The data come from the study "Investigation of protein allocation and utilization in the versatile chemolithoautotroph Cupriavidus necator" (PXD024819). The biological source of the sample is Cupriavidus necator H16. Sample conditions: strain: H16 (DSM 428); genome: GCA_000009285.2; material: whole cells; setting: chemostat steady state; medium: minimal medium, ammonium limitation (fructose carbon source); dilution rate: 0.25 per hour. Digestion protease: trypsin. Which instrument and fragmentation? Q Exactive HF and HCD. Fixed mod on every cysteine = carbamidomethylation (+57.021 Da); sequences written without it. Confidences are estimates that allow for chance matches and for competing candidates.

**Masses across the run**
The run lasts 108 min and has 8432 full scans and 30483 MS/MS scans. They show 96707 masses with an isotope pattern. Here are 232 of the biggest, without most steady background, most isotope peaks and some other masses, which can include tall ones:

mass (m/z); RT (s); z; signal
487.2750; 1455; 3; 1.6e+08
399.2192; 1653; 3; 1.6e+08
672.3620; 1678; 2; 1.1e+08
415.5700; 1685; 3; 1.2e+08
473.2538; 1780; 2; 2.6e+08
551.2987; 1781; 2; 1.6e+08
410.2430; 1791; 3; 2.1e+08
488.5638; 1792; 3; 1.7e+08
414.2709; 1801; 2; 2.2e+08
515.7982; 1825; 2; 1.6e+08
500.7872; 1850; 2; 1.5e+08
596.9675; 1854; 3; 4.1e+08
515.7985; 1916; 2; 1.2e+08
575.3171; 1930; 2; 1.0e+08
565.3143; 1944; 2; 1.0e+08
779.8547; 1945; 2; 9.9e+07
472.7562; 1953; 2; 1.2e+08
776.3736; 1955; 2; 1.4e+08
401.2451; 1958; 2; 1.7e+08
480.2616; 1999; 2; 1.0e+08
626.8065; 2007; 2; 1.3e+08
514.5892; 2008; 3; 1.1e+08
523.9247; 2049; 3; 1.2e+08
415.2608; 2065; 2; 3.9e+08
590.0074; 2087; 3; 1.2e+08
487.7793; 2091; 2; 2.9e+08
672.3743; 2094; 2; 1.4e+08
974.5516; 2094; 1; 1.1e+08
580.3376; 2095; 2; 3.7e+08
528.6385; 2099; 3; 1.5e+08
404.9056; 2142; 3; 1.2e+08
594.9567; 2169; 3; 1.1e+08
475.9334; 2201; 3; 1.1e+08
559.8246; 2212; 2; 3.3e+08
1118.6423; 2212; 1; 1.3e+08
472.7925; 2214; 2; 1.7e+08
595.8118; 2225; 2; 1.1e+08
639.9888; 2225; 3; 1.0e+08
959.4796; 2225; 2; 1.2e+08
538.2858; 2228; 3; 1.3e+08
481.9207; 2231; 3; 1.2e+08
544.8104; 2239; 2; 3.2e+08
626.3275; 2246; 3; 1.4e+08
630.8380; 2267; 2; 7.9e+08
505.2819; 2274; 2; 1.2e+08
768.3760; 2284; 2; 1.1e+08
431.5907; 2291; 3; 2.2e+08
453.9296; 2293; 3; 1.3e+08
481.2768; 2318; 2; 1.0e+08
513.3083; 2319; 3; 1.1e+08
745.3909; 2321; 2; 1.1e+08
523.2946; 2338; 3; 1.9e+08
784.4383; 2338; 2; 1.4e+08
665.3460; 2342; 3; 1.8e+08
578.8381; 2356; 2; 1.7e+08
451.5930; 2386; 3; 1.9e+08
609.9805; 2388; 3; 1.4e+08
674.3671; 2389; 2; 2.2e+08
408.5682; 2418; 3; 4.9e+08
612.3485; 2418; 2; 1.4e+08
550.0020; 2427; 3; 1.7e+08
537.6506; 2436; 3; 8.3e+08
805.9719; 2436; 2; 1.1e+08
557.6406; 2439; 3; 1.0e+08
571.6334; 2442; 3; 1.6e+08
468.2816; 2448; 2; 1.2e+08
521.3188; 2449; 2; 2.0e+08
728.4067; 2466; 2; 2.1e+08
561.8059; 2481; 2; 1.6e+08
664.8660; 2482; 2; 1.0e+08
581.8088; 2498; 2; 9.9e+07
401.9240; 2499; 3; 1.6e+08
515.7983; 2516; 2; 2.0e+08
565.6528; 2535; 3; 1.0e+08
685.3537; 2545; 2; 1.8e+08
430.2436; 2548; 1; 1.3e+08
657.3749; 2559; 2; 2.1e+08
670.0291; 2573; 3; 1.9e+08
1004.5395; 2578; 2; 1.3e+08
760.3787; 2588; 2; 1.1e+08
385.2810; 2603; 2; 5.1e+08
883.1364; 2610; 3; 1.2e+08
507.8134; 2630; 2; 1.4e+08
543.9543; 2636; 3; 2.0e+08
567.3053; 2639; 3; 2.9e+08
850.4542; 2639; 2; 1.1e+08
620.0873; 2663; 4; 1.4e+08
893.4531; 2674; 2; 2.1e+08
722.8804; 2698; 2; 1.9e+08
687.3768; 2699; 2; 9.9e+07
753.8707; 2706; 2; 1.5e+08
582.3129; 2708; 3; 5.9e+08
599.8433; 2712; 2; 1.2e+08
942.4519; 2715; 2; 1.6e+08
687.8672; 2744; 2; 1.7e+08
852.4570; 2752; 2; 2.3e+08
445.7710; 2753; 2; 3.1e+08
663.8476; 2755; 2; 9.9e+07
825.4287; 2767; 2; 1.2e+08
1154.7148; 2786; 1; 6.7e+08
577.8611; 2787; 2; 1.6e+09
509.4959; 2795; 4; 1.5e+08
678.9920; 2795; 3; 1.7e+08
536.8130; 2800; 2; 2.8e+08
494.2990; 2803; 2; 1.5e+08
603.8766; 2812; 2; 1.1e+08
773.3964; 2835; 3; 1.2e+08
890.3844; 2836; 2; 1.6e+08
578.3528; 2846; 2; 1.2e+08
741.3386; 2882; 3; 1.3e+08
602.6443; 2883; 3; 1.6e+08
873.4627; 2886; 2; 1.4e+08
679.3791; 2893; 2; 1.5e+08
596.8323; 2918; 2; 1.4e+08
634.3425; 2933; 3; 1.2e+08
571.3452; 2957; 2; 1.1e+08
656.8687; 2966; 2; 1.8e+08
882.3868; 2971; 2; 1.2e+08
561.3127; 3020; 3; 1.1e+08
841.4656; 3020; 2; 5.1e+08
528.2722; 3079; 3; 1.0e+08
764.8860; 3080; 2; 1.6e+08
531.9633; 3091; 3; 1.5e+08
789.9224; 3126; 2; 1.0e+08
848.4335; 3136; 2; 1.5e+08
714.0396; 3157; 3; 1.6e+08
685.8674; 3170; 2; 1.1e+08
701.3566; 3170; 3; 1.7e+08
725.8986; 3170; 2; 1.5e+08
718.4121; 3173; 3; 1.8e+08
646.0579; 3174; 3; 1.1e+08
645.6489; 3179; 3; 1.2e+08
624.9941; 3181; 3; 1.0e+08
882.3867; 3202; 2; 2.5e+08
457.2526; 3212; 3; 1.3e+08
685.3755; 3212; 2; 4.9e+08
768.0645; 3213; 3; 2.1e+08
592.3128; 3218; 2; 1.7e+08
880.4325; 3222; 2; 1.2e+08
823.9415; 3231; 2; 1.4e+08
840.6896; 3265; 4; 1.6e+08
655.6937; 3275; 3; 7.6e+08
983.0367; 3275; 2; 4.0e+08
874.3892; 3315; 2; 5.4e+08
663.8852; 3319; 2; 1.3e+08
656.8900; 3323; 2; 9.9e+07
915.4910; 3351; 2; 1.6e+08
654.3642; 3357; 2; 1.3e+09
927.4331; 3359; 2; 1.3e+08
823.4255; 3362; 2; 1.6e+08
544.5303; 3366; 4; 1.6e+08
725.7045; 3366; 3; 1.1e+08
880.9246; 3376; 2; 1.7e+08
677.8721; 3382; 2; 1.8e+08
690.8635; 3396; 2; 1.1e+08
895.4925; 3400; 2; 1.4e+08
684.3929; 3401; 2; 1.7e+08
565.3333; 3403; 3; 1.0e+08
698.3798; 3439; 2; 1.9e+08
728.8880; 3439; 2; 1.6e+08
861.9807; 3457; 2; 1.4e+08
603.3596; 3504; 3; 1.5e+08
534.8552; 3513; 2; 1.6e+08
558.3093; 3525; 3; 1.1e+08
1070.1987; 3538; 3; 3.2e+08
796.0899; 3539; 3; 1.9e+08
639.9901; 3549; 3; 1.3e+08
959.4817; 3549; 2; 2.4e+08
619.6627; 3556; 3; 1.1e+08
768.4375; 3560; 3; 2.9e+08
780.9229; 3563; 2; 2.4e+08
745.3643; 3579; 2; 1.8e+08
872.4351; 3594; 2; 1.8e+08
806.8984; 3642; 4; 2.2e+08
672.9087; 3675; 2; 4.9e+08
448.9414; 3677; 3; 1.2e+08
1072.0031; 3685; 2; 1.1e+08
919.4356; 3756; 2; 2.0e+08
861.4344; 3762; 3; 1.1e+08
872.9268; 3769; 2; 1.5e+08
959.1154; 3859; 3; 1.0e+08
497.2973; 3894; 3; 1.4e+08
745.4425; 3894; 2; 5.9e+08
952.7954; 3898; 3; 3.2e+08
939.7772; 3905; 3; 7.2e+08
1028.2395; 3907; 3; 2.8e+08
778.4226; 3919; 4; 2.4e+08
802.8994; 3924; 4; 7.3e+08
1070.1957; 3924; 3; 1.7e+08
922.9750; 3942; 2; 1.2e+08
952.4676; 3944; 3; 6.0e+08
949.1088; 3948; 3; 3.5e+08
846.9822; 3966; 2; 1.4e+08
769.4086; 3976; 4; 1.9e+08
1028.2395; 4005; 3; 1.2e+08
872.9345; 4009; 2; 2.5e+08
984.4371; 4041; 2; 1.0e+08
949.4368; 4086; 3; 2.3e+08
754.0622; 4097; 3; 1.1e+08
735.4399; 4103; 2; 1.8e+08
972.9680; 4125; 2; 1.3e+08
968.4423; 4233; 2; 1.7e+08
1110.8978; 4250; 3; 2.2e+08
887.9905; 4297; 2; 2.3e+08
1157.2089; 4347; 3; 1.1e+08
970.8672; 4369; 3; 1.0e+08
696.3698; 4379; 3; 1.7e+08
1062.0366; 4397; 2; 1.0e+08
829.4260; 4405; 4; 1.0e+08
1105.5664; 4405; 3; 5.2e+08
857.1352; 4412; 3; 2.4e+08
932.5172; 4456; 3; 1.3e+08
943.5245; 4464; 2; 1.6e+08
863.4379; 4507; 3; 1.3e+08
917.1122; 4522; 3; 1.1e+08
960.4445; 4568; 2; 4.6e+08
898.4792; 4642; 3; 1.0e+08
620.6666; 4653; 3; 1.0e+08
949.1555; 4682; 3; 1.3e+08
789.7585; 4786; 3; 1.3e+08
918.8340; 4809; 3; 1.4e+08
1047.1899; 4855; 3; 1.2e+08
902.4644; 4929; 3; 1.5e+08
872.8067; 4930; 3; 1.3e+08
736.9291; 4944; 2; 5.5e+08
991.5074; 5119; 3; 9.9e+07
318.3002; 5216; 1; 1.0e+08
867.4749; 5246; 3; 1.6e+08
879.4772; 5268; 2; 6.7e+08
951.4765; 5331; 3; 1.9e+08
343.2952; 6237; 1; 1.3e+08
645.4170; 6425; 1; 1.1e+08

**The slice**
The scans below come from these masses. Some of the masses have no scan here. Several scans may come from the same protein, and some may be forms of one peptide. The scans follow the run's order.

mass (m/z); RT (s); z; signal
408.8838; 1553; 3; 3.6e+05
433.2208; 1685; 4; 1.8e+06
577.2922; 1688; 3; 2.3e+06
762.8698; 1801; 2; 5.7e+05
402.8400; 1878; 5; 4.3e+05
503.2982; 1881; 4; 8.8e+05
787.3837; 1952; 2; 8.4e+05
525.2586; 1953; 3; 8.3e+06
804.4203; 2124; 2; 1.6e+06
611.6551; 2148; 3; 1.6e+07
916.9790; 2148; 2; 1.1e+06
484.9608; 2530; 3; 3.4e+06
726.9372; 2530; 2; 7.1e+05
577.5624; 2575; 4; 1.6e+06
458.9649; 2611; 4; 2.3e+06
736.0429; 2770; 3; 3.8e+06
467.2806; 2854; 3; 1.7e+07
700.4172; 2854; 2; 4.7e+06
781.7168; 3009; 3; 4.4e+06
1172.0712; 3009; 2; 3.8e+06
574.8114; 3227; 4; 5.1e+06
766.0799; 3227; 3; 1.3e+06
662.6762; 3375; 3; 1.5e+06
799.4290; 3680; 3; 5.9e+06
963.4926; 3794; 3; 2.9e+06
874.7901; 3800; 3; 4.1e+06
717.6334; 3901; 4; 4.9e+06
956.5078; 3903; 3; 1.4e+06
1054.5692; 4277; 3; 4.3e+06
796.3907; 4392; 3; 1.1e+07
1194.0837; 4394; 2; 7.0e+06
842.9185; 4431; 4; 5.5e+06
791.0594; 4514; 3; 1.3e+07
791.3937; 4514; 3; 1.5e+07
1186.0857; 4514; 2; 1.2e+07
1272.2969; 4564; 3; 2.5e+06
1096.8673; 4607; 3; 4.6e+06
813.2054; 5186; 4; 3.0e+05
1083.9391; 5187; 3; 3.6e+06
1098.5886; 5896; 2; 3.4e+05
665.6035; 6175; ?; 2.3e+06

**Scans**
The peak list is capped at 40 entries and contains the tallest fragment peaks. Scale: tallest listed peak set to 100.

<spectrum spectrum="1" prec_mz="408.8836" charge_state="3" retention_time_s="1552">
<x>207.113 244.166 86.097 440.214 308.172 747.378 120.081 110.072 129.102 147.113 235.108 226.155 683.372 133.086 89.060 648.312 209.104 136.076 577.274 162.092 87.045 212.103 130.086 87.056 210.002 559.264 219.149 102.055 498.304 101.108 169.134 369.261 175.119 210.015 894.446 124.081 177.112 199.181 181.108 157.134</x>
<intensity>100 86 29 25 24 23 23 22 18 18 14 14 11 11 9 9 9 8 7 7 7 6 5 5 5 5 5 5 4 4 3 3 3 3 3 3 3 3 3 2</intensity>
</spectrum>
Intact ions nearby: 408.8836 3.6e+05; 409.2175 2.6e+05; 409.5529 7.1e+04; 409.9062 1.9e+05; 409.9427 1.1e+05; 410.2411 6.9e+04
Candidates:
1. SFVAHPNIDPK, 0.90
Protein: D-alanine--D-alanine ligase (ddl, Q0K6M6)
Ions assigned:
86.097 → Imm-L/I
87.056 → Imm-N
101.108 → Imm-K
110.072 → Imm-H
120.081 → Imm-F
129.102 → y1-H2O
130.086 → y1-NH3
147.113 → y1
181.108 → int. AH-CO
207.113 → a2
209.104 → int. AH
212.103 → int. PN
226.155 → y2-H2O
235.108 → b2
244.166 → y2
308.172 → int. VAH
440.214 → int. PNID
683.372 → y6

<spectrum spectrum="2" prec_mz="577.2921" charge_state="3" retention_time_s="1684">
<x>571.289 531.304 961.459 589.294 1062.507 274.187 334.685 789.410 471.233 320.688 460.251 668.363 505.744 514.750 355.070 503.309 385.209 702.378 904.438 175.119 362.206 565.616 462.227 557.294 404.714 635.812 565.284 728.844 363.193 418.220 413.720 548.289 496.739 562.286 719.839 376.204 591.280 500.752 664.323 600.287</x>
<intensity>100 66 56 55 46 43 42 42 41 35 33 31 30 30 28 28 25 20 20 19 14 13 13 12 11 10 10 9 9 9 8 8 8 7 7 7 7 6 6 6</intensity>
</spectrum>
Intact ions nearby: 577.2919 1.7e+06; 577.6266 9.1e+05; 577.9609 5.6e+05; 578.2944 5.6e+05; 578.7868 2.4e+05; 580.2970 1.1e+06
Candidates:
1. RFNLHTGDSIEGEVR, 0.99
Protein: Transcription termination factor Rho (rho, A0AAE5ZEC5)
Ions assigned:
175.119 → y1
274.187 → y2
334.685 → b5(2+)
376.204 → b6-H2O(2+)
385.209 → b6(2+)
404.714 → b7-H2O(2+)
413.720 → b7(2+)
418.220 → b3
460.251 → y4
462.227 → b8-H2O(2+)
471.233 → b8(2+)
503.309 → a4
505.744 → b9-H2O(2+)
514.750 → b9(2+)
531.304 → b4
562.286 → b10-H2O(2+)
571.289 → b10(2+)
589.294 → y5
591.280 → y11-H2O(2+)
600.287 → y11(2+)
635.812 → b11(2+)
664.323 → b12(2+)
668.363 → b5
702.378 → y6
719.839 → b13-H2O(2+)
728.844 → b13(2+)
789.410 → y7
904.438 → y8
961.459 → y9
1062.507 → y10

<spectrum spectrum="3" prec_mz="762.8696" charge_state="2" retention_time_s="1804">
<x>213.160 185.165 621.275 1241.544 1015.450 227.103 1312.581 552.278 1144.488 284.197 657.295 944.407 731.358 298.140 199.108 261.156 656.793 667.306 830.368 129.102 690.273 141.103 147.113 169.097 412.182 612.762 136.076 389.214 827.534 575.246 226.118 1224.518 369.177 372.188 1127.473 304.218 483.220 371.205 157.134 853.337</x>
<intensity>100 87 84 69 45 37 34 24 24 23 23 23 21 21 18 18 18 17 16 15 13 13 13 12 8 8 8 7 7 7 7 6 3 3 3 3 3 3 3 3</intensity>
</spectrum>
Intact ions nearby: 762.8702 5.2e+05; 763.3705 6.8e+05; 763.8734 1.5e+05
Candidates:
1. IVAPEANYDYQNK, 0.99
Protein: D-alanine--D-alanine ligase (ddl, Q0K6M6)
Ions assigned:
129.102 → y1-H2O
136.076 → Imm-Y
141.103 → int. AP-CO
147.113 → y1
169.097 → int. AP
185.165 → a2
199.108 → int. PE-CO
213.160 → b2
227.103 → int. PE
261.156 → y2
284.197 → b3
298.140 → int. APE
369.177 → int. APEA
371.205 → y3-H2O
372.188 → y3-NH3
389.214 → y3
412.182 → int. PEAN
552.278 → y4
575.246 → int. PEANY
612.762 → y10-NH3(2+)
621.275 → y10(2+)
656.793 → y11(2+)
657.295 → y11(2+) iso1
667.306 → y5
690.273 → int. PEANYD
830.368 → y6
944.407 → y7
1015.450 → y8
1127.473 → y9-NH3
1144.488 → y9
1224.518 → y10-NH3
1241.544 → y10
1312.581 → y11

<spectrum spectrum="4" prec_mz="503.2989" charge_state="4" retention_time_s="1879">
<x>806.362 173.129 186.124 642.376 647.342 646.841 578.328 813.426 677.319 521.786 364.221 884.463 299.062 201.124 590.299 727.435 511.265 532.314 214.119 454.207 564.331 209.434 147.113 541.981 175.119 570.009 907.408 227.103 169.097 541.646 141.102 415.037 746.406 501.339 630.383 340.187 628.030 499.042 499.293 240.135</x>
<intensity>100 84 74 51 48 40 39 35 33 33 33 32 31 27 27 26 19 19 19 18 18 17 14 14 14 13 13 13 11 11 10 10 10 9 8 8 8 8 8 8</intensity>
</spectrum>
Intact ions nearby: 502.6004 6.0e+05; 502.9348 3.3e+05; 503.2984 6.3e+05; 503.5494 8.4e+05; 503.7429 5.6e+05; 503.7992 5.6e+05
Candidates:
1. SGTRREELLIKPEILQK, 0.90
Protein: Transcription termination factor Rho (rho, A0AAE5ZEC5)
Ions assigned:
147.113 → y1
340.187 → int. PEI
364.221 → y6(2+)
499.042 → parent-NH3(4+)
499.293 → parent-NH3(4+) iso1
501.339 → y4
521.786 → b9(2+)
541.646 → b14(3+)
541.981 → b14(3+) iso1
578.328 → b10(2+)
630.383 → y5
642.376 → b11(2+)
727.435 → y6

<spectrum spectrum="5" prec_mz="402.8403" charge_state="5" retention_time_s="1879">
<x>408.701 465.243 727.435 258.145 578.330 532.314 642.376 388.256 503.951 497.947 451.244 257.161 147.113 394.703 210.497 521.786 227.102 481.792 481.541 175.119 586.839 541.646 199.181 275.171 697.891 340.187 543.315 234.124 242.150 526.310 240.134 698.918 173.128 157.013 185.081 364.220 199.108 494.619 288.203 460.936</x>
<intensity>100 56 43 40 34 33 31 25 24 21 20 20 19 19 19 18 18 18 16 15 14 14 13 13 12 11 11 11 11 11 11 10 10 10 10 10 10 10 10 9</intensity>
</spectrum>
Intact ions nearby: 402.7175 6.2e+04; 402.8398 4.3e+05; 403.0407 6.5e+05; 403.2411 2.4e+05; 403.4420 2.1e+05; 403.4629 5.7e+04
Same neutral mass as scan 4, at another charge and at about the same time. Recurring here: scan 4's b9(2+), b10(2+), b11(2+), b14(3+), y1, y6 and y6(2+).
Candidates:
1. SGTRREELLIKPEILQK, 0.99
Protein: Transcription termination factor Rho (rho, A0AAE5ZEC5)
Ions assigned:
147.113 → y1
199.108 → int. PE-CO
227.102 → int. PE
242.150 → int. LQ
257.161 → y2-H2O
258.145 → y2-NH3
275.171 → y2
340.187 → int. PEI
364.220 → y6(2+)
388.256 → y3
408.701 → b7(2+)
460.936 → b12(3+)
465.243 → b8(2+)
503.951 → b13(3+)
521.786 → b9(2+)
541.646 → b14(3+)
578.330 → b10(2+)
642.376 → b11(2+)
727.435 → y6

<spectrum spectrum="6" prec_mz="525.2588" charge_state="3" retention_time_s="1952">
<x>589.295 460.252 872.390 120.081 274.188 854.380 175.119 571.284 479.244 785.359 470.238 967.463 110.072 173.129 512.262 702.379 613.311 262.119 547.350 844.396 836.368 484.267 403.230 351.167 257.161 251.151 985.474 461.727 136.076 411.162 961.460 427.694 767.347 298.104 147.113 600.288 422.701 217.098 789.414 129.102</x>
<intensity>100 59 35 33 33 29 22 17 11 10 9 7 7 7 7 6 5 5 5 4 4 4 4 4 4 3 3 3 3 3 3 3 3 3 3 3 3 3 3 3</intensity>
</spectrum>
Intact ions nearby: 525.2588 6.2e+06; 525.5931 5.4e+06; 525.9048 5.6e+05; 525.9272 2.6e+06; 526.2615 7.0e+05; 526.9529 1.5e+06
Relative to scan 2, the neutral mass is about 156.10 Da lighter. The peaks in common include scan 2's y1, y2, y4, y5, y6, y7, y9 and y11(2+). Moved by the same mass: scan 2's b3 to 262.119 (b2 here), b5 to 512.262 (b4 here).
Candidates:
1. FNLHTGDSIEGEVR, 0.99
Protein: Transcription termination factor Rho (rho, A0AAE5ZEC5)
Ions assigned:
110.072 → Imm-H
120.081 → Imm-F
175.119 → y1
251.151 → int. LH
257.161 → y2-NH3
262.119 → b2
274.188 → y2
403.230 → y3
411.162 → int. HTGD
427.694 → b8-H2O(2+)
460.252 → y4
484.267 → a4
512.262 → b4
571.284 → y5-H2O
589.295 → y5
600.288 → y11(2+)
613.311 → b5
702.379 → y6
767.347 → b7-H2O
785.359 → b7
789.414 → y7
844.396 → a8
854.380 → b8-H2O
872.390 → b8
961.460 → y9
967.463 → b9-H2O
985.474 → b9

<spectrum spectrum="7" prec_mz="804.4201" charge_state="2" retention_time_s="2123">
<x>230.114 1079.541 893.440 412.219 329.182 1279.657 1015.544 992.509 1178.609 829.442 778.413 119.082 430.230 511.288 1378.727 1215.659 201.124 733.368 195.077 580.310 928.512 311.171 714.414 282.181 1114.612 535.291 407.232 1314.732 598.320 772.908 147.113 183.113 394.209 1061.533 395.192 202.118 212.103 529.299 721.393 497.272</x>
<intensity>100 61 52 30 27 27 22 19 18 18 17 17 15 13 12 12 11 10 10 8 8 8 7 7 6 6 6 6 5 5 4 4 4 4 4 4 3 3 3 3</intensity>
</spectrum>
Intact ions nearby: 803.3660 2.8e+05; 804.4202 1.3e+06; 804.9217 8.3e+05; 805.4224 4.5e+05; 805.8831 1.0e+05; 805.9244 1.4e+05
Candidates:
1. TQVTVSVN(deam)GSVQM(ox)LK, 0.99
Protein: DUF541 domain-containing protein (H16_A2977, Q0K7G8)
Ions assigned:
147.113 → y1
183.113 → int. VT-H2O
201.124 → int. VT
202.118 → a2
212.103 → b2-H2O
230.114 → b2
311.171 → b3-H2O
329.182 → b3
407.232 → y3
412.219 → b4-H2O
430.230 → b4
511.288 → b5-H2O
529.299 → b5
535.291 → y4
598.320 → b6-H2O
714.414 → y7-CH4SO
721.393 → y6
778.413 → y7
829.442 → y8-CH4SO
893.440 → y8
928.512 → y9-CH4SO
992.509 → y9
1015.544 → y10-CH4SO
1061.533 → y10-H2O
1079.541 → y10
1114.612 → y11-CH4SO
1178.609 → y11
1215.659 → y12-CH4SO
1279.657 → y12
1314.732 → y13-CH4SO
1378.727 → y13

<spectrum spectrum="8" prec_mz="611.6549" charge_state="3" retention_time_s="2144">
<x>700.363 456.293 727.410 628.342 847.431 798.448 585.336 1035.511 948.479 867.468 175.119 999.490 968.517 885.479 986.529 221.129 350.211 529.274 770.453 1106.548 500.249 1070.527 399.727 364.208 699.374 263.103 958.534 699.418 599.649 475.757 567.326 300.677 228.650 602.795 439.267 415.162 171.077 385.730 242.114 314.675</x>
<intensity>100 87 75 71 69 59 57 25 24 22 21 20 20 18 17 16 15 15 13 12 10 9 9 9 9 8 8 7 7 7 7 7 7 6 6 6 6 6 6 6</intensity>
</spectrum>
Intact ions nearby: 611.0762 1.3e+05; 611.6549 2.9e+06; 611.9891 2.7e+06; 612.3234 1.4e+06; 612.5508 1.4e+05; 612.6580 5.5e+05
Candidates:
1. SVRGEVVASTFDEPAIR, 0.99
Protein: Transcription termination factor Rho (rho, A0AAE5ZEC5)
Ions assigned:
175.119 → y1
228.650 → y4(2+)
263.103 → int. FD
314.675 → b6(2+)
364.208 → b7(2+)
399.727 → b8(2+)
439.267 → y4-NH3
456.293 → y4
529.274 → b5
567.326 → y5-H2O
585.336 → y5
628.342 → b6
699.418 → a7
700.363 → y6
727.410 → b7
770.453 → a8
798.448 → b8
847.431 → y7
867.468 → b9-H2O
885.479 → b9
948.479 → y8
958.534 → a10
968.517 → b10-H2O
986.529 → b10
1035.511 → y9
1106.548 → y10

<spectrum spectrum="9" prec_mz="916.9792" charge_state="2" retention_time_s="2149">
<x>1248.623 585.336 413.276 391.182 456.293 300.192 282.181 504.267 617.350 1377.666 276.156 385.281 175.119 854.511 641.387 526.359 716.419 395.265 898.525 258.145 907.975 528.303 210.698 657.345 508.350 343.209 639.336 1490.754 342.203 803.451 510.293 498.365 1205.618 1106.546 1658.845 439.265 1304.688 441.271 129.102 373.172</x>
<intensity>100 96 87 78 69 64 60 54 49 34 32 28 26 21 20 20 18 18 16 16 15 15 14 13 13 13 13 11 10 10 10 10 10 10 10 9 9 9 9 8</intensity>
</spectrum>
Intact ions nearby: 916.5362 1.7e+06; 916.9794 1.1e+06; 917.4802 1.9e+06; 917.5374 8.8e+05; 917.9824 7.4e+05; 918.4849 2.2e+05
The same neutral mass as scan 8, in a different charge state and at about the same time. Shared peaks include scan 8's y1, y4, y5 and y10.
Candidates:
1. SVRGEVVASTFDEPAIR, 0.90
Protein: Transcription termination factor Rho (rho, A0AAE5ZEC5)
Ions assigned:
175.119 → y1
258.145 → int. VAS
282.181 → int. PAI
343.209 → b3
439.265 → y4-NH3
456.293 → y4
585.336 → y5
907.975 → parent-H2O(2+)
1106.546 → y10
1205.618 → y11
1248.623 → b12
1304.688 → y12
1377.666 → b13
1490.754 → y14
1658.845 → b16

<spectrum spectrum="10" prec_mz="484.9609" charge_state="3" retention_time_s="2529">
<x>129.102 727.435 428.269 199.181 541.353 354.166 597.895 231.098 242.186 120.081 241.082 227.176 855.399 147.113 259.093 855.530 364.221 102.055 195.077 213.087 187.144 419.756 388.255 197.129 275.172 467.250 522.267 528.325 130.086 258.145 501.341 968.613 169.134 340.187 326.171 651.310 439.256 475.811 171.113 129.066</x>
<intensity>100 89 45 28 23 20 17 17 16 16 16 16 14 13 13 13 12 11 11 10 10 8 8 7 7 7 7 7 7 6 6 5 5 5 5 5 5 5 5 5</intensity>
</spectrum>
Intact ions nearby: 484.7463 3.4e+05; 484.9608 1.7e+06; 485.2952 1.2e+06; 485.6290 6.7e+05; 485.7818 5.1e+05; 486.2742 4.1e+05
Relative to scan 5, the neutral mass is about 557.30 Da lighter. The peaks in common include that scan's y1, y2, y3, y6 and y6(2+).
Candidates:
1. EELLIKPEILQK, 0.99
Protein: Transcription termination factor Rho (rho, A0AAE5ZEC5)
Ions assigned:
102.055 → a1
129.102 → y1-H2O
130.086 → y1-NH3
147.113 → y1
199.181 → int. LL-CO
227.176 → int. LL
231.098 → a2
241.082 → b2-H2O
242.186 → int. IK
258.145 → y2-NH3
259.093 → b2
275.172 → y2
340.187 → int. PEI
354.166 → b3-H2O
364.221 → y6(2+)
388.255 → y3
419.756 → y7-NH3(2+)
428.269 → y7(2+)
467.250 → b4-H2O
501.341 → y4
541.353 → y9(2+)
597.895 → y10(2+)
727.435 → y6
855.530 → y7
968.613 → y8

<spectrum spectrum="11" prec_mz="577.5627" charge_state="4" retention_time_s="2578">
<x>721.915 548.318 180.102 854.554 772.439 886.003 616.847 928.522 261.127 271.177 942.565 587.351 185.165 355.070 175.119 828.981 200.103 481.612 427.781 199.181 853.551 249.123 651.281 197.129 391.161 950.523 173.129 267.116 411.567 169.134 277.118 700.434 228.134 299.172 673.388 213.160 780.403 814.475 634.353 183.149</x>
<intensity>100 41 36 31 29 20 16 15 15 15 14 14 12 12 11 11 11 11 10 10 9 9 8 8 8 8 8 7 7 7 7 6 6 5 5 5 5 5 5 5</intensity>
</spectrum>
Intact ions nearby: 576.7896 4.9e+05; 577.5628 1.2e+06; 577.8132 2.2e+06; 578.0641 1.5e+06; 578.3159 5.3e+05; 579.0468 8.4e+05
Candidates:
1. IM(ox)FENLTPLHPNRPLTLER, 0.99
Protein: Transcription termination factor Rho (rho, A0AAE5ZEC5)
Ions assigned:
175.119 → y1
197.129 → b2-CH4SO
228.134 → int. NL
249.123 → int. FE-CO
261.127 → b2
277.118 → int. FE
391.161 → int. FEN
411.567 → y10(3+)
481.612 → y12(3+)
548.318 → y9(2+)
616.847 → y10(2+)
651.281 → b5
673.388 → y11(2+)
721.915 → y12(2+)
772.439 → y13(2+)
828.981 → y14(2+)
886.003 → y15(2+)
950.523 → y16(2+)

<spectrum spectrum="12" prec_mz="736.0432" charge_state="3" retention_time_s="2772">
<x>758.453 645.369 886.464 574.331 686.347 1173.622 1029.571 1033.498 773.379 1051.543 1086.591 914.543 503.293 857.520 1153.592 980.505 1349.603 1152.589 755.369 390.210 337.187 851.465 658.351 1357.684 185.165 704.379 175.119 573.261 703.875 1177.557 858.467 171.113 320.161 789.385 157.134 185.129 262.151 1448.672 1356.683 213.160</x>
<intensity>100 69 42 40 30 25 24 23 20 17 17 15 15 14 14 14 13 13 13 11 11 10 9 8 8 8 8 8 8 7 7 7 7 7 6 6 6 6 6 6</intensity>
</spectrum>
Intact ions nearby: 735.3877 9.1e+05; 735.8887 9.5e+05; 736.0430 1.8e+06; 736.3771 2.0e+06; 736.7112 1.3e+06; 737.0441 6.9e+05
Candidates:
1. SAEREISLM(ox)SGN(deam)GVLAALQSR, 0.99
Protein: D-alanine--D-alanine ligase (ddl, Q0K6M6)
Ions assigned:
157.134 → int. LA-CO
175.119 → y1
185.129 → int. LA
185.165 → int. VL-CO
213.160 → int. VL
262.151 → y2
390.210 → y3
503.293 → y4
573.261 → b5
574.331 → y5
645.369 → y6
658.351 → a6
686.347 → b6
755.369 → b7-H2O
758.453 → y7
773.379 → b7
857.520 → y8
858.467 → a8
886.464 → b8
914.543 → y9
1029.571 → y10
1033.498 → b9
1086.591 → y11
1173.622 → y12
1177.557 → b11
1349.603 → b13
1448.672 → b14

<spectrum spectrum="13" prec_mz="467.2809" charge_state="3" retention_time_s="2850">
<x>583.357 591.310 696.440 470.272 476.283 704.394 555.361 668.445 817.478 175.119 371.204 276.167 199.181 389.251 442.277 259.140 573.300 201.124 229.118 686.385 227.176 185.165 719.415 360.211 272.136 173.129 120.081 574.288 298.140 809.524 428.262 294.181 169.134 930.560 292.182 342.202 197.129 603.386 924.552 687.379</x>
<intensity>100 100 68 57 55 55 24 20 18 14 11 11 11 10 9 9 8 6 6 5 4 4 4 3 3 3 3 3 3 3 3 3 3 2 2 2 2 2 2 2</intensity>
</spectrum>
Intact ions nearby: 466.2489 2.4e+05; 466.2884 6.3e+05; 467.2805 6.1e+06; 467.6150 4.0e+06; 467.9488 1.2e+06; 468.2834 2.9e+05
Candidates:
1. RDVVILLDSITR, 0.99
Protein: Transcription termination factor Rho (rho, A0AAE5ZEC5)
Ions assigned:
173.129 → int. SI-CO
175.119 → y1
199.181 → int. IL-CO
201.124 → int. SI
227.176 → int. IL
229.118 → int. LD
259.140 → y2-NH3
272.136 → b2
276.167 → y2
292.182 → b5(2+)
342.202 → int. LLD
371.204 → b3
389.251 → y3
442.277 → a4
470.272 → b4
476.283 → y4
555.361 → a5
573.300 → y5-H2O
574.288 → y5-NH3
583.357 → b5
591.310 → y5
668.445 → a6
686.385 → y6-H2O
696.440 → b6
704.394 → y6
809.524 → b7
817.478 → y7
924.552 → b8
930.560 → y8

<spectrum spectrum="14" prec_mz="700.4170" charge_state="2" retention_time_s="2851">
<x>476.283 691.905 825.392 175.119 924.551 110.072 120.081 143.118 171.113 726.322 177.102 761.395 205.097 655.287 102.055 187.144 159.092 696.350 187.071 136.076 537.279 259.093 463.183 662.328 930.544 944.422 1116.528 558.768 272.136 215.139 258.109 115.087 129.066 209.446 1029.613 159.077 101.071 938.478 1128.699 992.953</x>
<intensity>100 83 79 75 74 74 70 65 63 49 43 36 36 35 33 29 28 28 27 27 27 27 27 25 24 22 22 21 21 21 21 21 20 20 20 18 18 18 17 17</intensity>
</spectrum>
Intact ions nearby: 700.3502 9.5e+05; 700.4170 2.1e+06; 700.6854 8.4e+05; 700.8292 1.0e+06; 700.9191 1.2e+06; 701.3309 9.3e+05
Same neutral mass as scan 13, at another charge and at about the same time. The peaks in common include scan 13's b2, b8, y1 and y4.
Candidates:
1. RDVVILLDSITR, 0.90
Protein: Transcription termination factor Rho (rho, A0AAE5ZEC5)
Ions assigned:
175.119 → y1
272.136 → b2
476.283 → y4
691.905 → parent-NH3(2+)
924.551 → b8
1128.699 → y10

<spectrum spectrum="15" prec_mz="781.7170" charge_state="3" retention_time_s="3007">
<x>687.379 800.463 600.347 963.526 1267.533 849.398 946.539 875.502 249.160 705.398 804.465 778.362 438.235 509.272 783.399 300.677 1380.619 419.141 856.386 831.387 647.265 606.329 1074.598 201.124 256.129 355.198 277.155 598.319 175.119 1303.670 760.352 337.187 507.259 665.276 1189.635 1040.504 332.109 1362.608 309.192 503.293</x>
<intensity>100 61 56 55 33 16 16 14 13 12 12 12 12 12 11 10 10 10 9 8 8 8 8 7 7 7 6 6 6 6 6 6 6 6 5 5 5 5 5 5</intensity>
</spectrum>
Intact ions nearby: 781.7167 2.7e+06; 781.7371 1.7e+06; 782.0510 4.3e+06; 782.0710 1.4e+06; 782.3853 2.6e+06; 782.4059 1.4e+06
Candidates:
1. SPETSYLASTDDIYISPSQIR, 0.99
Protein: Transcription termination factor Rho (rho, A0AAE5ZEC5)
Ions assigned:
175.119 → y1
201.124 → int. IS
249.160 → int. YL-CO
277.155 → int. YL
300.677 → y5(2+)
332.109 → int. TDD
419.141 → int. STDD
503.293 → y4
600.347 → y5
647.265 → b6-H2O
665.276 → b6
687.379 → y6
760.352 → b7-H2O
778.362 → b7
783.399 → y14(2+)
800.463 → y7
831.387 → b8-H2O
849.398 → b8
963.526 → y8
1267.533 → b12
1362.608 → b13-H2O
1380.619 → b13

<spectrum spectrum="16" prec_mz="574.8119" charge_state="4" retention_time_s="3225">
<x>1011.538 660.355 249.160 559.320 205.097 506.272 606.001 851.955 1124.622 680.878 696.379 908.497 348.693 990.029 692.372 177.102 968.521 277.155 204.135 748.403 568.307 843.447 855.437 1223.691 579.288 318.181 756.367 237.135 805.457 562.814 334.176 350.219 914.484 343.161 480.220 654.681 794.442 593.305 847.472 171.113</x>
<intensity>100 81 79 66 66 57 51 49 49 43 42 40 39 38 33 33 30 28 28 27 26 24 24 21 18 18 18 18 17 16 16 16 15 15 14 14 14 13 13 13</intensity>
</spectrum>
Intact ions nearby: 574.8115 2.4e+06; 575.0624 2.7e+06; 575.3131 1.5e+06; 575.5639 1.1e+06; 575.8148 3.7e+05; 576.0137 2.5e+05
Candidates:
1. FGIYLDNLHVLPAFHGQGLGK, 0.99
Protein: GNAT family N-acetyltransferase (H16_B0219, Q0K4Q4)
Ions assigned:
171.113 → int. GI
177.102 → a2
204.135 → y2
205.097 → b2
237.135 → int. HV
249.160 → int. IY-CO
277.155 → int. IY
318.181 → b3
334.176 → int. GIY
343.161 → int. LDN
348.693 → y7(2+)
350.219 → int. LHV
480.220 → int. DNLH
506.272 → y10(2+)
559.320 → y6
562.814 → y11(2+)
568.307 → y16(3+)
606.001 → y17(3+)
660.355 → y18(3+)
680.878 → y13(2+)
696.379 → y7
794.442 → y15(2+)
843.447 → y8
851.955 → y16(2+)
908.497 → y17(2+)
914.484 → y9
990.029 → y18(2+)
1011.538 → y10
1124.622 → y11
1223.691 → y12

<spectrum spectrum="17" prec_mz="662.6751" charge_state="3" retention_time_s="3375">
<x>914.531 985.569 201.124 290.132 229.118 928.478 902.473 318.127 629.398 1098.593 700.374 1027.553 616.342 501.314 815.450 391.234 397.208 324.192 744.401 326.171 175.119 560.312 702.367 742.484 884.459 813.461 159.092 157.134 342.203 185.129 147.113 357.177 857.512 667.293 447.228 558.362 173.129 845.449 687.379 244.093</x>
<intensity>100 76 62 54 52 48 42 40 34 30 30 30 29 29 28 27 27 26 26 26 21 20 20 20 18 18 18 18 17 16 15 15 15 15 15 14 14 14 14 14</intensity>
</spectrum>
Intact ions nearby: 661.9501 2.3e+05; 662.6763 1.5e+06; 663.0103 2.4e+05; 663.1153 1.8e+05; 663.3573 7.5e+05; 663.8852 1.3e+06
Candidates:
1. MWIDQTLAVDLSSTHLR, 0.90
Protein: Probable nicotinate-nucleotide adenylyltransferase (nadD, Q0KD62)
Ions assigned:
159.092 → Imm-W
175.119 → y1
290.132 → a2
318.127 → b2
357.177 → int. IDQ
700.374 → y6
813.461 → y7
928.478 → y8
1027.553 → y9
1098.593 → y10

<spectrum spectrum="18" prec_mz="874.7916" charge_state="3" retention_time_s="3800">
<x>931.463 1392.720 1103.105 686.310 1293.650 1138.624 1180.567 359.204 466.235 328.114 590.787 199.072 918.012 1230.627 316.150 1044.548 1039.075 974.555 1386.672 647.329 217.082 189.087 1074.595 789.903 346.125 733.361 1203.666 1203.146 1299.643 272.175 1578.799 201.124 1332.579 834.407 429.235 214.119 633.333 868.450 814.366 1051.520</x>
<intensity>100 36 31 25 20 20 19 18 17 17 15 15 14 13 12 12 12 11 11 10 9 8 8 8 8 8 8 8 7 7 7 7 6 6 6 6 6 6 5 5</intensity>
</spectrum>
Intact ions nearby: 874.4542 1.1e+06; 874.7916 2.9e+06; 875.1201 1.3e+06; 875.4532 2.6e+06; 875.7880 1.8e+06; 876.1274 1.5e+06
Candidates:
1. LCIEHLGLDELVWIPTGQSWQK, 0.90
2. DTEAGAEIWLLLIRGDHELNEVK via the M+1 peak, 0.05
Protein: Probable nicotinate-nucleotide adenylyltransferase (nadD, Q0KD62)
Ions assigned (first sequence):
466.235 → y8(2+)
590.787 → b10(2+)
647.329 → b11(2+)
733.361 → y6
789.903 → b13(2+)
834.407 → y7
931.463 → y8
1044.548 → y9
1051.520 → b9
1180.567 → b10
1230.627 → y10
1293.650 → b11
1392.720 → b12
1578.799 → b13

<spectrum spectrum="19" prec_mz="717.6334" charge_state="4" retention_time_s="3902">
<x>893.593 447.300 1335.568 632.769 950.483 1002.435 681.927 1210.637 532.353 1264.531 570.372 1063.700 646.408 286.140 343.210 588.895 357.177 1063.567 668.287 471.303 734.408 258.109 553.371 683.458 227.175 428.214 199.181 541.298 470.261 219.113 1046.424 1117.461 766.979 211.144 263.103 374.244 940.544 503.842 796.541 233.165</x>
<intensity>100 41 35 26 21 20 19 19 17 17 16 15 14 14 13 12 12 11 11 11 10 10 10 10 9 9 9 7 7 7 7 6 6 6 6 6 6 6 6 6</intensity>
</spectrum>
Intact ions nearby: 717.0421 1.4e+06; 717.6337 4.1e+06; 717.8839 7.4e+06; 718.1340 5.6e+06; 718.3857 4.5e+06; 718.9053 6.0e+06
Candidates:
1. FAMLHADTDFDAVAADLGLPLIVKPAR, 0.99
Protein: D-alanine--D-alanine ligase (ddl, Q0K6M6)
Ions assigned:
199.181 → int. LI-CO
211.144 → int. LP
219.113 → b2
227.175 → int. LI
258.109 → int. AAD
263.103 → int. DF
286.140 → int. DAV
343.210 → y3
357.177 → int. DAVA
447.300 → y8(2+)
471.303 → y4
503.842 → y9(2+)
532.353 → y10(2+)
570.372 → y5
588.895 → y11(2+)
632.769 → b11(2+)
646.408 → y12(2+)
668.287 → b12(2+)
681.927 → y13(2+)
683.458 → y6
766.979 → y15(2+)
796.541 → y7
893.593 → y8
1002.435 → b9
1063.700 → y10
1264.531 → b11
1335.568 → b12

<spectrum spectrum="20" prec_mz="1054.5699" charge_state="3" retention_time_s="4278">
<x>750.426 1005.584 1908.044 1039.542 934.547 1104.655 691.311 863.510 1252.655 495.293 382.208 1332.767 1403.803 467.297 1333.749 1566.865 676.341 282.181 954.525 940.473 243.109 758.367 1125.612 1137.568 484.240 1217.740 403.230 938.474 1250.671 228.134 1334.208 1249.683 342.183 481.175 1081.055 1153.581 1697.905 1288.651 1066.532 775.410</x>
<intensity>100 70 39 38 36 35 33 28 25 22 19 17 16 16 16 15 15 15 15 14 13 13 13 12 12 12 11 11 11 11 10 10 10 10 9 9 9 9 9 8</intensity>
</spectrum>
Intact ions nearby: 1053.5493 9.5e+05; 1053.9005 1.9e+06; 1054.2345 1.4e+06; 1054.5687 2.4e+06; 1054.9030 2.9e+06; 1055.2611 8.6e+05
Candidates:
1. GGVPAISDTLGGQVPIMYADLVAALPHIQAGK via the M+2 peak, 0.45
2. GGVPAISDTIGGQVPIMYADLVAALPHIQAGK via the M+2 peak, 0.45
Protein: Probable extra-cytoplasmic solute receptor (H16_B1448, Q0K188)
Ions assigned (first sequence):
228.134 → int. QV
243.109 → int. GGQ
282.181 → int. PAI
342.183 → int. PIM
382.208 → b5
403.230 → y4
467.297 → a6
481.175 → int. MYAD
484.240 → int. PAISD
495.293 → b6
691.311 → int. PIMYAD
750.426 → y7
863.510 → y8
934.547 → y9
954.525 → y18(2+)
1005.584 → y10
1104.655 → y11
1153.581 → b13
1217.740 → y12
1252.655 → b14
1332.767 → y13
1403.803 → y14
1566.865 → y15
1697.905 → y16
1908.044 → y18

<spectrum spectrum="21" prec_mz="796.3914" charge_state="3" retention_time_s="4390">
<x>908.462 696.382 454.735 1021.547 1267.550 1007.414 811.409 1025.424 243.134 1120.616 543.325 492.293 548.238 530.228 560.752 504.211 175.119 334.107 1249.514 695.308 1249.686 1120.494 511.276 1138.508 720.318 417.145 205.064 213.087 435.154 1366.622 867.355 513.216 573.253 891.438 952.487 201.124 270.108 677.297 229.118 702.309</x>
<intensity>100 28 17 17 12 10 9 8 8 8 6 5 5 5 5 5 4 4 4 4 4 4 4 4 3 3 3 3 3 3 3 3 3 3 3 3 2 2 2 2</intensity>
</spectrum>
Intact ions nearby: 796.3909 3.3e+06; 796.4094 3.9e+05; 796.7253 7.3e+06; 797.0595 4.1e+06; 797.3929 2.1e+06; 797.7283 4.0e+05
Candidates:
1. M(ox)GETIFGDGTLEVLPDGFGFLR, 0.99
Protein: Transcription termination factor Rho (rho, A0AAE5ZEC5)
Ions assigned:
175.119 → y1
201.124 → int. EV-CO
205.064 → b2
213.087 → int. PD
229.118 → int. EV
243.134 → int. LE
270.108 → b3-CH4SO
334.107 → b3
417.145 → b4-H2O
435.154 → b4
454.735 → y8(2+)
492.293 → y4
511.276 → y9(2+)
530.228 → b5-H2O
548.238 → b5
677.297 → b6-H2O
695.308 → b6
696.382 → y6
811.409 → y7
867.355 → b8
891.438 → y8-NH3
908.462 → y8
1007.414 → b10-H2O
1021.547 → y9
1025.424 → b10
1120.494 → b11-H2O
1120.616 → y10
1138.508 → b11
1267.550 → b12
1366.622 → b13

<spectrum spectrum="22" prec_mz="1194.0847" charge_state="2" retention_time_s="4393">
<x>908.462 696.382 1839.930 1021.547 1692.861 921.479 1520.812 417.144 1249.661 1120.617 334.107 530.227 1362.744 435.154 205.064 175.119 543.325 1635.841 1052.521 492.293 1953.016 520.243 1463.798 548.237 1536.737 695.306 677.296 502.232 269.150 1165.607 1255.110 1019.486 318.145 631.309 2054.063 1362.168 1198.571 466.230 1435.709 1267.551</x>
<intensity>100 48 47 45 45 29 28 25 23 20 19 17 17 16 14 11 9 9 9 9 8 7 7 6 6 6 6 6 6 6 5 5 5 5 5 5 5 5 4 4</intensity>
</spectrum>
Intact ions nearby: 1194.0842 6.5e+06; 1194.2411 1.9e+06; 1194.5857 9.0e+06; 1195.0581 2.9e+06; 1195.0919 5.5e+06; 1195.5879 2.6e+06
The same neutral mass as scan 21, at another charge and at about the same time. The peaks in common include that scan's b6, b12, y1, y4, y6, y8, y9 and y10.
Candidates:
1. M(ox)GETIFGDGTLEVLPDGFGFLR, 0.99
Protein: Transcription termination factor Rho (rho, A0AAE5ZEC5)
Ions assigned:
175.119 → y1
205.064 → b2
334.107 → b3
417.144 → b4-H2O
435.154 → b4
492.293 → y4
520.243 → a5
530.227 → b5-H2O
548.237 → b5
631.309 → b6-CH4SO
677.296 → b6-H2O
695.306 → b6
696.382 → y6
908.462 → y8
1021.547 → y9
1120.617 → y10
1249.661 → y11
1267.551 → b12
1362.744 → y12
1463.798 → y13
1520.812 → y14
1635.841 → y15
1692.861 → y16
1839.930 → y17
1953.016 → y18
2054.063 → y19

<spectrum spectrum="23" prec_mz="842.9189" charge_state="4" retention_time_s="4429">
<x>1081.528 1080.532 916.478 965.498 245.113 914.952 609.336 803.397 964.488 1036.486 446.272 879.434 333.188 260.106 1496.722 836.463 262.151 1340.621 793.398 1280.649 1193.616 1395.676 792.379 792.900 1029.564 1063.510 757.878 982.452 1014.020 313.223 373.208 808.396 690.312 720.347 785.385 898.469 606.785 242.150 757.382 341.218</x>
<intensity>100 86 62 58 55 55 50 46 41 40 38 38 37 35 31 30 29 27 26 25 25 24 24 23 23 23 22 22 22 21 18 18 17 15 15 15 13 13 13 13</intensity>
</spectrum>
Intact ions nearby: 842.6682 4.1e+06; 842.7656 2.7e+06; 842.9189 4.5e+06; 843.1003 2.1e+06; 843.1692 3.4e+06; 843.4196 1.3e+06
Candidates:
1. AVGISYEDFVMQVVAAATLDLHPNEHWKPE via the M+2 peak, 0.90
Protein: D-alanine--D-alanine ligase (ddl, Q0K6M6)
Ions assigned:
242.150 → int. VAA
245.113 → y2
260.106 → int. MQ
313.223 → a4
341.218 → b4
373.208 → y3
757.878 → y12(2+)
792.379 → int. PNEHWK
808.396 → y13(2+)
879.434 → y15(2+)
914.952 → y16(2+)
964.488 → y17(2+)
982.452 → b9
1014.020 → y18(2+)
1036.486 → y8
1063.510 → b10-H2O
1081.528 → b10
1340.621 → b12
1395.676 → b26-H2O(2+)
1496.722 → y12-H2O

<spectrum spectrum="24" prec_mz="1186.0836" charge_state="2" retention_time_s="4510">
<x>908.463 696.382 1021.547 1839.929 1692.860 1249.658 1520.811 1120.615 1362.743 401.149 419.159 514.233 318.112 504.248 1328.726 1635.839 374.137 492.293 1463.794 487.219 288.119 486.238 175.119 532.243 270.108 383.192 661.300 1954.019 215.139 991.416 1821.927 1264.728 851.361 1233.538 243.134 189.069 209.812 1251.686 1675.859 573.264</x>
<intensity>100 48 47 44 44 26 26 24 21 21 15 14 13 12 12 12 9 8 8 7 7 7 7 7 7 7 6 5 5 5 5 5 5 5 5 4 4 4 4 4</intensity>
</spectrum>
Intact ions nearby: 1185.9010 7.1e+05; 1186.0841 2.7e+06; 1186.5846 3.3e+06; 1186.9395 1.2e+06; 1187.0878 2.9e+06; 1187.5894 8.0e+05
Compared with scan 21, this peptide measures about 16.00 Da lighter. Shared peaks include that scan's y1, y4, y6, y8, y9 and y10. Shifted by that mass: scan 21's b2 to 189.069, b3 to 318.112, b4 to 419.159, b5 to 532.243, b8 to 851.361.
Candidates:
1. MGETIFGDGTLEVLPDGFGFLR, 0.99
Protein: Transcription termination factor Rho (rho, A0AAE5ZEC5)
Ions assigned:
175.119 → y1
189.069 → b2
215.139 → int. TI
243.134 → int. LE
270.108 → int. PDG
288.119 → int. GET
318.112 → b3
383.192 → int. LPDG
401.149 → b4-H2O
419.159 → b4
492.293 → y4
504.248 → a5
514.233 → b5-H2O
532.243 → b5
661.300 → b6-H2O
696.382 → y6
851.361 → b8
908.463 → y8
991.416 → b10-H2O
1021.547 → y9
1120.615 → y10
1233.538 → b12-H2O
1249.658 → y11
1362.743 → y12
1463.794 → y13
1520.811 → y14
1635.839 → y15
1692.860 → y16
1821.927 → y17-H2O
1839.929 → y17

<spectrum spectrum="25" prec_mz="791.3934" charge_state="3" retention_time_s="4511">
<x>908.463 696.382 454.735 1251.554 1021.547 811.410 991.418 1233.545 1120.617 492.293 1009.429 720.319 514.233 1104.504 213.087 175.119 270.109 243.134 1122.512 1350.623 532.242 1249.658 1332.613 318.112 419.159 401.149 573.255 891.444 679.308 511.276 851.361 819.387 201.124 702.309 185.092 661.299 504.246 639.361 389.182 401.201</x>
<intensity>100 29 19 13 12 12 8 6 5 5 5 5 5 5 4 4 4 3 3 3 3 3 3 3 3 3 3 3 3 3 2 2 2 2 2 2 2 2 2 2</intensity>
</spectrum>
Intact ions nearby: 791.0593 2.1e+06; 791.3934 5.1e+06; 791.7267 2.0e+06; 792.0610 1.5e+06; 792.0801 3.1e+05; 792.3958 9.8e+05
Candidates:
1. MGETIFGDGTLEVLPDGFGFLR via the M+1 peak, 0.99
Protein: Transcription termination factor Rho (rho, A0AAE5ZEC5)
Ions assigned:
175.119 → y1
185.092 → int. PD-CO
213.087 → int. PD
243.134 → int. LE
270.109 → int. PDG
318.112 → b3
401.149 → b4-H2O
401.201 → int. GETI
419.159 → b4
454.735 → y8(2+)
492.293 → y4
504.246 → a5
511.276 → y9(2+)
514.233 → b5-H2O
532.242 → b5
639.361 → y5
661.299 → b6-H2O
679.308 → b6
696.382 → y6
811.410 → y7
851.361 → b8
891.444 → y8-NH3
908.463 → y8
991.418 → b10-H2O
1009.429 → b10
1021.547 → y9
1104.504 → b11-H2O
1120.617 → y10
1122.512 → b11
1233.545 → b12-H2O
1249.658 → y11
1251.554 → b12
1332.613 → b13-H2O
1350.623 → b13

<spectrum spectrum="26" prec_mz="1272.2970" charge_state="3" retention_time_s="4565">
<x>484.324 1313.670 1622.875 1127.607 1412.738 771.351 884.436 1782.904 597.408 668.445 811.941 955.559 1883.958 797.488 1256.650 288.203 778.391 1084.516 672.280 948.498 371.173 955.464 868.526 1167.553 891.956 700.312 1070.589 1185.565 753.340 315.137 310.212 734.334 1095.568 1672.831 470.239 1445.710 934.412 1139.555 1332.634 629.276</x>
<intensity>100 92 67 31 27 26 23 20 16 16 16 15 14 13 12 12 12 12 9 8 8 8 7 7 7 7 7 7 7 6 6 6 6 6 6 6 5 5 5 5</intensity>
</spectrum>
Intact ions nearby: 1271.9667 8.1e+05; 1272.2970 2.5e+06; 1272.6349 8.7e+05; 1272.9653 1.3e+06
Candidates:
1. AAALDN(deam)DVIAETFIDGAELTCPIVGEGDSAEALPVIR via the M+1 peak, 0.90
Protein: D-alanine--D-alanine ligase (ddl, Q0K6M6)
Ions assigned:
288.203 → y2
310.212 → int. PIV
371.173 → int. CPI
484.324 → y4
597.408 → y5
668.445 → y6
672.280 → b7
753.340 → b8-H2O
771.351 → b8
797.488 → y7
811.941 → y16(2+)
868.526 → y8
884.436 → b9
891.956 → y17(2+)
955.464 → b10
955.559 → y9
1070.589 → y10
1084.516 → b11
1127.607 → y11
1167.553 → b12-H2O
1185.565 → b12
1256.650 → y12
1313.670 → y13
1332.634 → b13
1412.738 → y14
1445.710 → b14
1622.875 → y16
1782.904 → y17
1883.958 → y18

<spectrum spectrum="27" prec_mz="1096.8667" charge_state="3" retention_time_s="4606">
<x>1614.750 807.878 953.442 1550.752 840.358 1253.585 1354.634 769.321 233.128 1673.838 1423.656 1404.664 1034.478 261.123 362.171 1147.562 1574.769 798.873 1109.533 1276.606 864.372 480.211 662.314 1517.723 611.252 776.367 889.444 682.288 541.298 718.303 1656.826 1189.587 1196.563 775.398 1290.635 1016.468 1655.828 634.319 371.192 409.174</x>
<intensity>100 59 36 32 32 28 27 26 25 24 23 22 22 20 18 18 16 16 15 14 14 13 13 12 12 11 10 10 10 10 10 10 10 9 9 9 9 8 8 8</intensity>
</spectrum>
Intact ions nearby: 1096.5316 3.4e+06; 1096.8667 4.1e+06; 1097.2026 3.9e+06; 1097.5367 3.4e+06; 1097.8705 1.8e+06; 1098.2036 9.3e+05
Candidates:
1. YGEDGTIQGLLEQLGVPYTGSGVLASAMAM(ox)DK via the M+1 peak, 0.99
Protein: D-alanine--D-alanine ligase (ddl, Q0K6M6)
Ions assigned:
233.128 → int. PY-CO
261.123 → int. PY
362.171 → int. PYT
371.192 → int. LEQ
409.174 → y3
480.211 → y4
611.252 → y5
682.288 → y6
718.303 → b7-H2O
769.321 → y7
798.873 → y16-H2O(2+)
807.878 → y16(2+)
840.358 → y8
864.372 → b8
889.444 → y9-CH4SO
953.442 → y9
1016.468 → b10-H2O
1034.478 → b10
1109.533 → y11
1147.562 → b11
1189.587 → y13-CH4SO
1196.563 → y12
1253.585 → y13
1276.606 → b12
1290.635 → y14-CH4SO
1354.634 → y14
1404.664 → b13
1550.752 → y16-CH4SO
1574.769 → b15
1614.750 → y16
1655.828 → b16-H2O
1656.826 → b16-H2O iso1
1673.838 → b16

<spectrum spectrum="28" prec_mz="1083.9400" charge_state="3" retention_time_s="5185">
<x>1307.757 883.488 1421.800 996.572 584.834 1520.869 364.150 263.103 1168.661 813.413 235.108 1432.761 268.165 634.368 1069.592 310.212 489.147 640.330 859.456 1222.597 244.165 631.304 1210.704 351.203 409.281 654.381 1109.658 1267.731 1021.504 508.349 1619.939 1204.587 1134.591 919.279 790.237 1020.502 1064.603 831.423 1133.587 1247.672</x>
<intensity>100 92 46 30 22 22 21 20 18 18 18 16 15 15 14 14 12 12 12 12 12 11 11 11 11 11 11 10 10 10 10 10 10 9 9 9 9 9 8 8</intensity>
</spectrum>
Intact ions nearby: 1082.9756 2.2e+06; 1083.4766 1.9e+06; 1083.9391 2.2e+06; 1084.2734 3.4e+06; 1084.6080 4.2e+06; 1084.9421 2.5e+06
Candidates:
1. DFTPVATVYDLPIVVVVNPTLLPNVTDLPK, 0.99
Protein: Probable extra-cytoplasmic solute receptor (H16_B1448, Q0K188)
Ions assigned:
235.108 → a2
244.165 → y2
263.103 → b2
268.165 → int. PVA
310.212 → int. PIV
364.150 → b3
409.281 → int. PIVV
508.349 → int. PIVVV
631.304 → b6
640.330 → int. PNVTDL
654.381 → y12(2+)
813.413 → b8-H2O
831.423 → b8
883.488 → y8
996.572 → y9
1109.658 → y10
1204.587 → b11-H2O
1210.704 → y11
1222.597 → b11
1307.757 → y12
1421.800 → y13
1520.869 → y14
1619.939 → y15

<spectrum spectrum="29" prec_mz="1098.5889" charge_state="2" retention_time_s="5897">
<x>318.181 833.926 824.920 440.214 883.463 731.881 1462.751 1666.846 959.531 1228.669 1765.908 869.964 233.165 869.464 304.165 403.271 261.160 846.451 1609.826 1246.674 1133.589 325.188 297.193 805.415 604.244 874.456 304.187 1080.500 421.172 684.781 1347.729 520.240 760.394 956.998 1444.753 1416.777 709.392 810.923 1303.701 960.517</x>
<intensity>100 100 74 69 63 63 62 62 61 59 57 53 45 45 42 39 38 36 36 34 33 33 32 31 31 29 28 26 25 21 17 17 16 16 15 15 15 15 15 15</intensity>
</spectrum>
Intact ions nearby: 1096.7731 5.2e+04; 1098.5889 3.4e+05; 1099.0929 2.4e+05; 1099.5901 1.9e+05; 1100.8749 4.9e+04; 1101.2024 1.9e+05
Candidates: no peptide assigned

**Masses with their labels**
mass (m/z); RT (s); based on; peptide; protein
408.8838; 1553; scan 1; SFVAHPNIDPK; ddl
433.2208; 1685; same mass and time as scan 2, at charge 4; RFNLHTGDSIEGEVR; rho
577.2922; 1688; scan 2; RFNLHTGDSIEGEVR; rho
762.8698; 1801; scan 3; IVAPEANYDYQNK; ddl
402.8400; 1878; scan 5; SGTRREELLIKPEILQK; rho
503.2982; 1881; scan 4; SGTRREELLIKPEILQK; rho
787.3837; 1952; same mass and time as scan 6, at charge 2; FNLHTGDSIEGEVR; rho
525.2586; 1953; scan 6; FNLHTGDSIEGEVR; rho
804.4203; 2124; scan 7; TQVTVSVN(deam)GSVQM(ox)LK; DUF541 domain-containing protein (Q0K7G8)
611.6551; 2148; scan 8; SVRGEVVASTFDEPAIR; rho
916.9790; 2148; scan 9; SVRGEVVASTFDEPAIR; rho
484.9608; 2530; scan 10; EELLIKPEILQK; rho
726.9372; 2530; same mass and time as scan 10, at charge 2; EELLIKPEILQK; rho
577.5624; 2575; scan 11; IM(ox)FENLTPLHPNRPLTLER; rho
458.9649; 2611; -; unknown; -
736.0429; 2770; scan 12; SAEREISLM(ox)SGN(deam)GVLAALQSR; ddl
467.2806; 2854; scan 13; RDVVILLDSITR; rho
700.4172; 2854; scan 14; RDVVILLDSITR; rho
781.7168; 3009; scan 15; SPETSYLASTDDIYISPSQIR; rho
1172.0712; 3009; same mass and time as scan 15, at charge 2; SPETSYLASTDDIYISPSQIR; rho
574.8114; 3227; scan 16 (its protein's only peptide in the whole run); FGIYLDNLHVLPAFHGQGLGK; GNAT family N-acetyltransferase (Q0K4Q4) (rests on one peptide)
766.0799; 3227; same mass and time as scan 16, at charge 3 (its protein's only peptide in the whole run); FGIYLDNLHVLPAFHGQGLGK; GNAT family N-acetyltransferase (Q0K4Q4) (rests on one peptide)
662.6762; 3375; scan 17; MWIDQTLAVDLSSTHLR; nadD
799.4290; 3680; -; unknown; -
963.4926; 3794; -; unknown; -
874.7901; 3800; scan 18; LCIEHLGLDELVWIPTGQSWQK; nadD
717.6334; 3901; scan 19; FAMLHADTDFDAVAADLGLPLIVKPAR; ddl
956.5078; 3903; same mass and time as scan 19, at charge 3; FAMLHADTDFDAVAADLGLPLIVKPAR; ddl
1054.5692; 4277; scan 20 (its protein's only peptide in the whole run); GGVPAISDTLGGQVPIMYADLVAALPHIQAGK via the M+2 peak (I or L uncertain); Probable extra-cytoplasmic solute receptor (Q0K188) (rests on one peptide)
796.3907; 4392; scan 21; M(ox)GETIFGDGTLEVLPDGFGFLR; rho
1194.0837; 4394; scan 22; M(ox)GETIFGDGTLEVLPDGFGFLR; rho
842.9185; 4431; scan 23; AVGISYEDFVMQVVAAATLDLHPNEHWKPE via the M+2 peak; ddl
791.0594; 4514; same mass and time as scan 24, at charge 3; MGETIFGDGTLEVLPDGFGFLR; rho
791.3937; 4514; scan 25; MGETIFGDGTLEVLPDGFGFLR via the M+1 peak; rho
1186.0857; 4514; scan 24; MGETIFGDGTLEVLPDGFGFLR; rho
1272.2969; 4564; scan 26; AAALDN(deam)DVIAETFIDGAELTCPIVGEGDSAEALPVIR via the M+1 peak; ddl
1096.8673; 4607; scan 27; YGEDGTIQGLLEQLGVPYTGSGVLASAMAM(ox)DK via the M+1 peak; ddl
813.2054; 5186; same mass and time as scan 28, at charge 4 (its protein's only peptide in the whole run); DFTPVATVYDLPIVVVVNPTLLPNVTDLPK; Probable extra-cytoplasmic solute receptor (Q0K188) (rests on one peptide)
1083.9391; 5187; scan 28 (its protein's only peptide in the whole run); DFTPVATVYDLPIVVVVNPTLLPNVTDLPK; Probable extra-cytoplasmic solute receptor (Q0K188) (rests on one peptide)
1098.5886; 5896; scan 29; unknown; -
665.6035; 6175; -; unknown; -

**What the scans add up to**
- Scans 1, 3, 12, 19, 23, 26 and 27: 7 peptides of D-alanine--D-alanine ligase (ddl, Q0K6M6). These scans cover residues 2-12, 25-45, 78-109, 126-152, 175-224 and 298-327 of its 327 residues.
- Scans 2, 4, 5, 6, 8, 9, 10, 11, 13, 14, 15, 21, 22, 24 and 25: 9 peptides of Transcription termination factor Rho (rho, A0AAE5ZEC5). These scans cover residues 45-102, 131-149, 222-238, 258-269 and 363-379 of its 420 residues.
- Scans 17 and 18: 2 peptides of Probable nicotinate-nucleotide adenylyltransferase (nadD, Q0KD62). These scans cover residues 47-68 and 194-210 of its 244 residues.
- Scans 20 and 28: 2 peptides of Probable extra-cytoplasmic solute receptor (H16_B1448, Q0K188). These scans cover residues 122-151 and 196-227 of its 333 residues.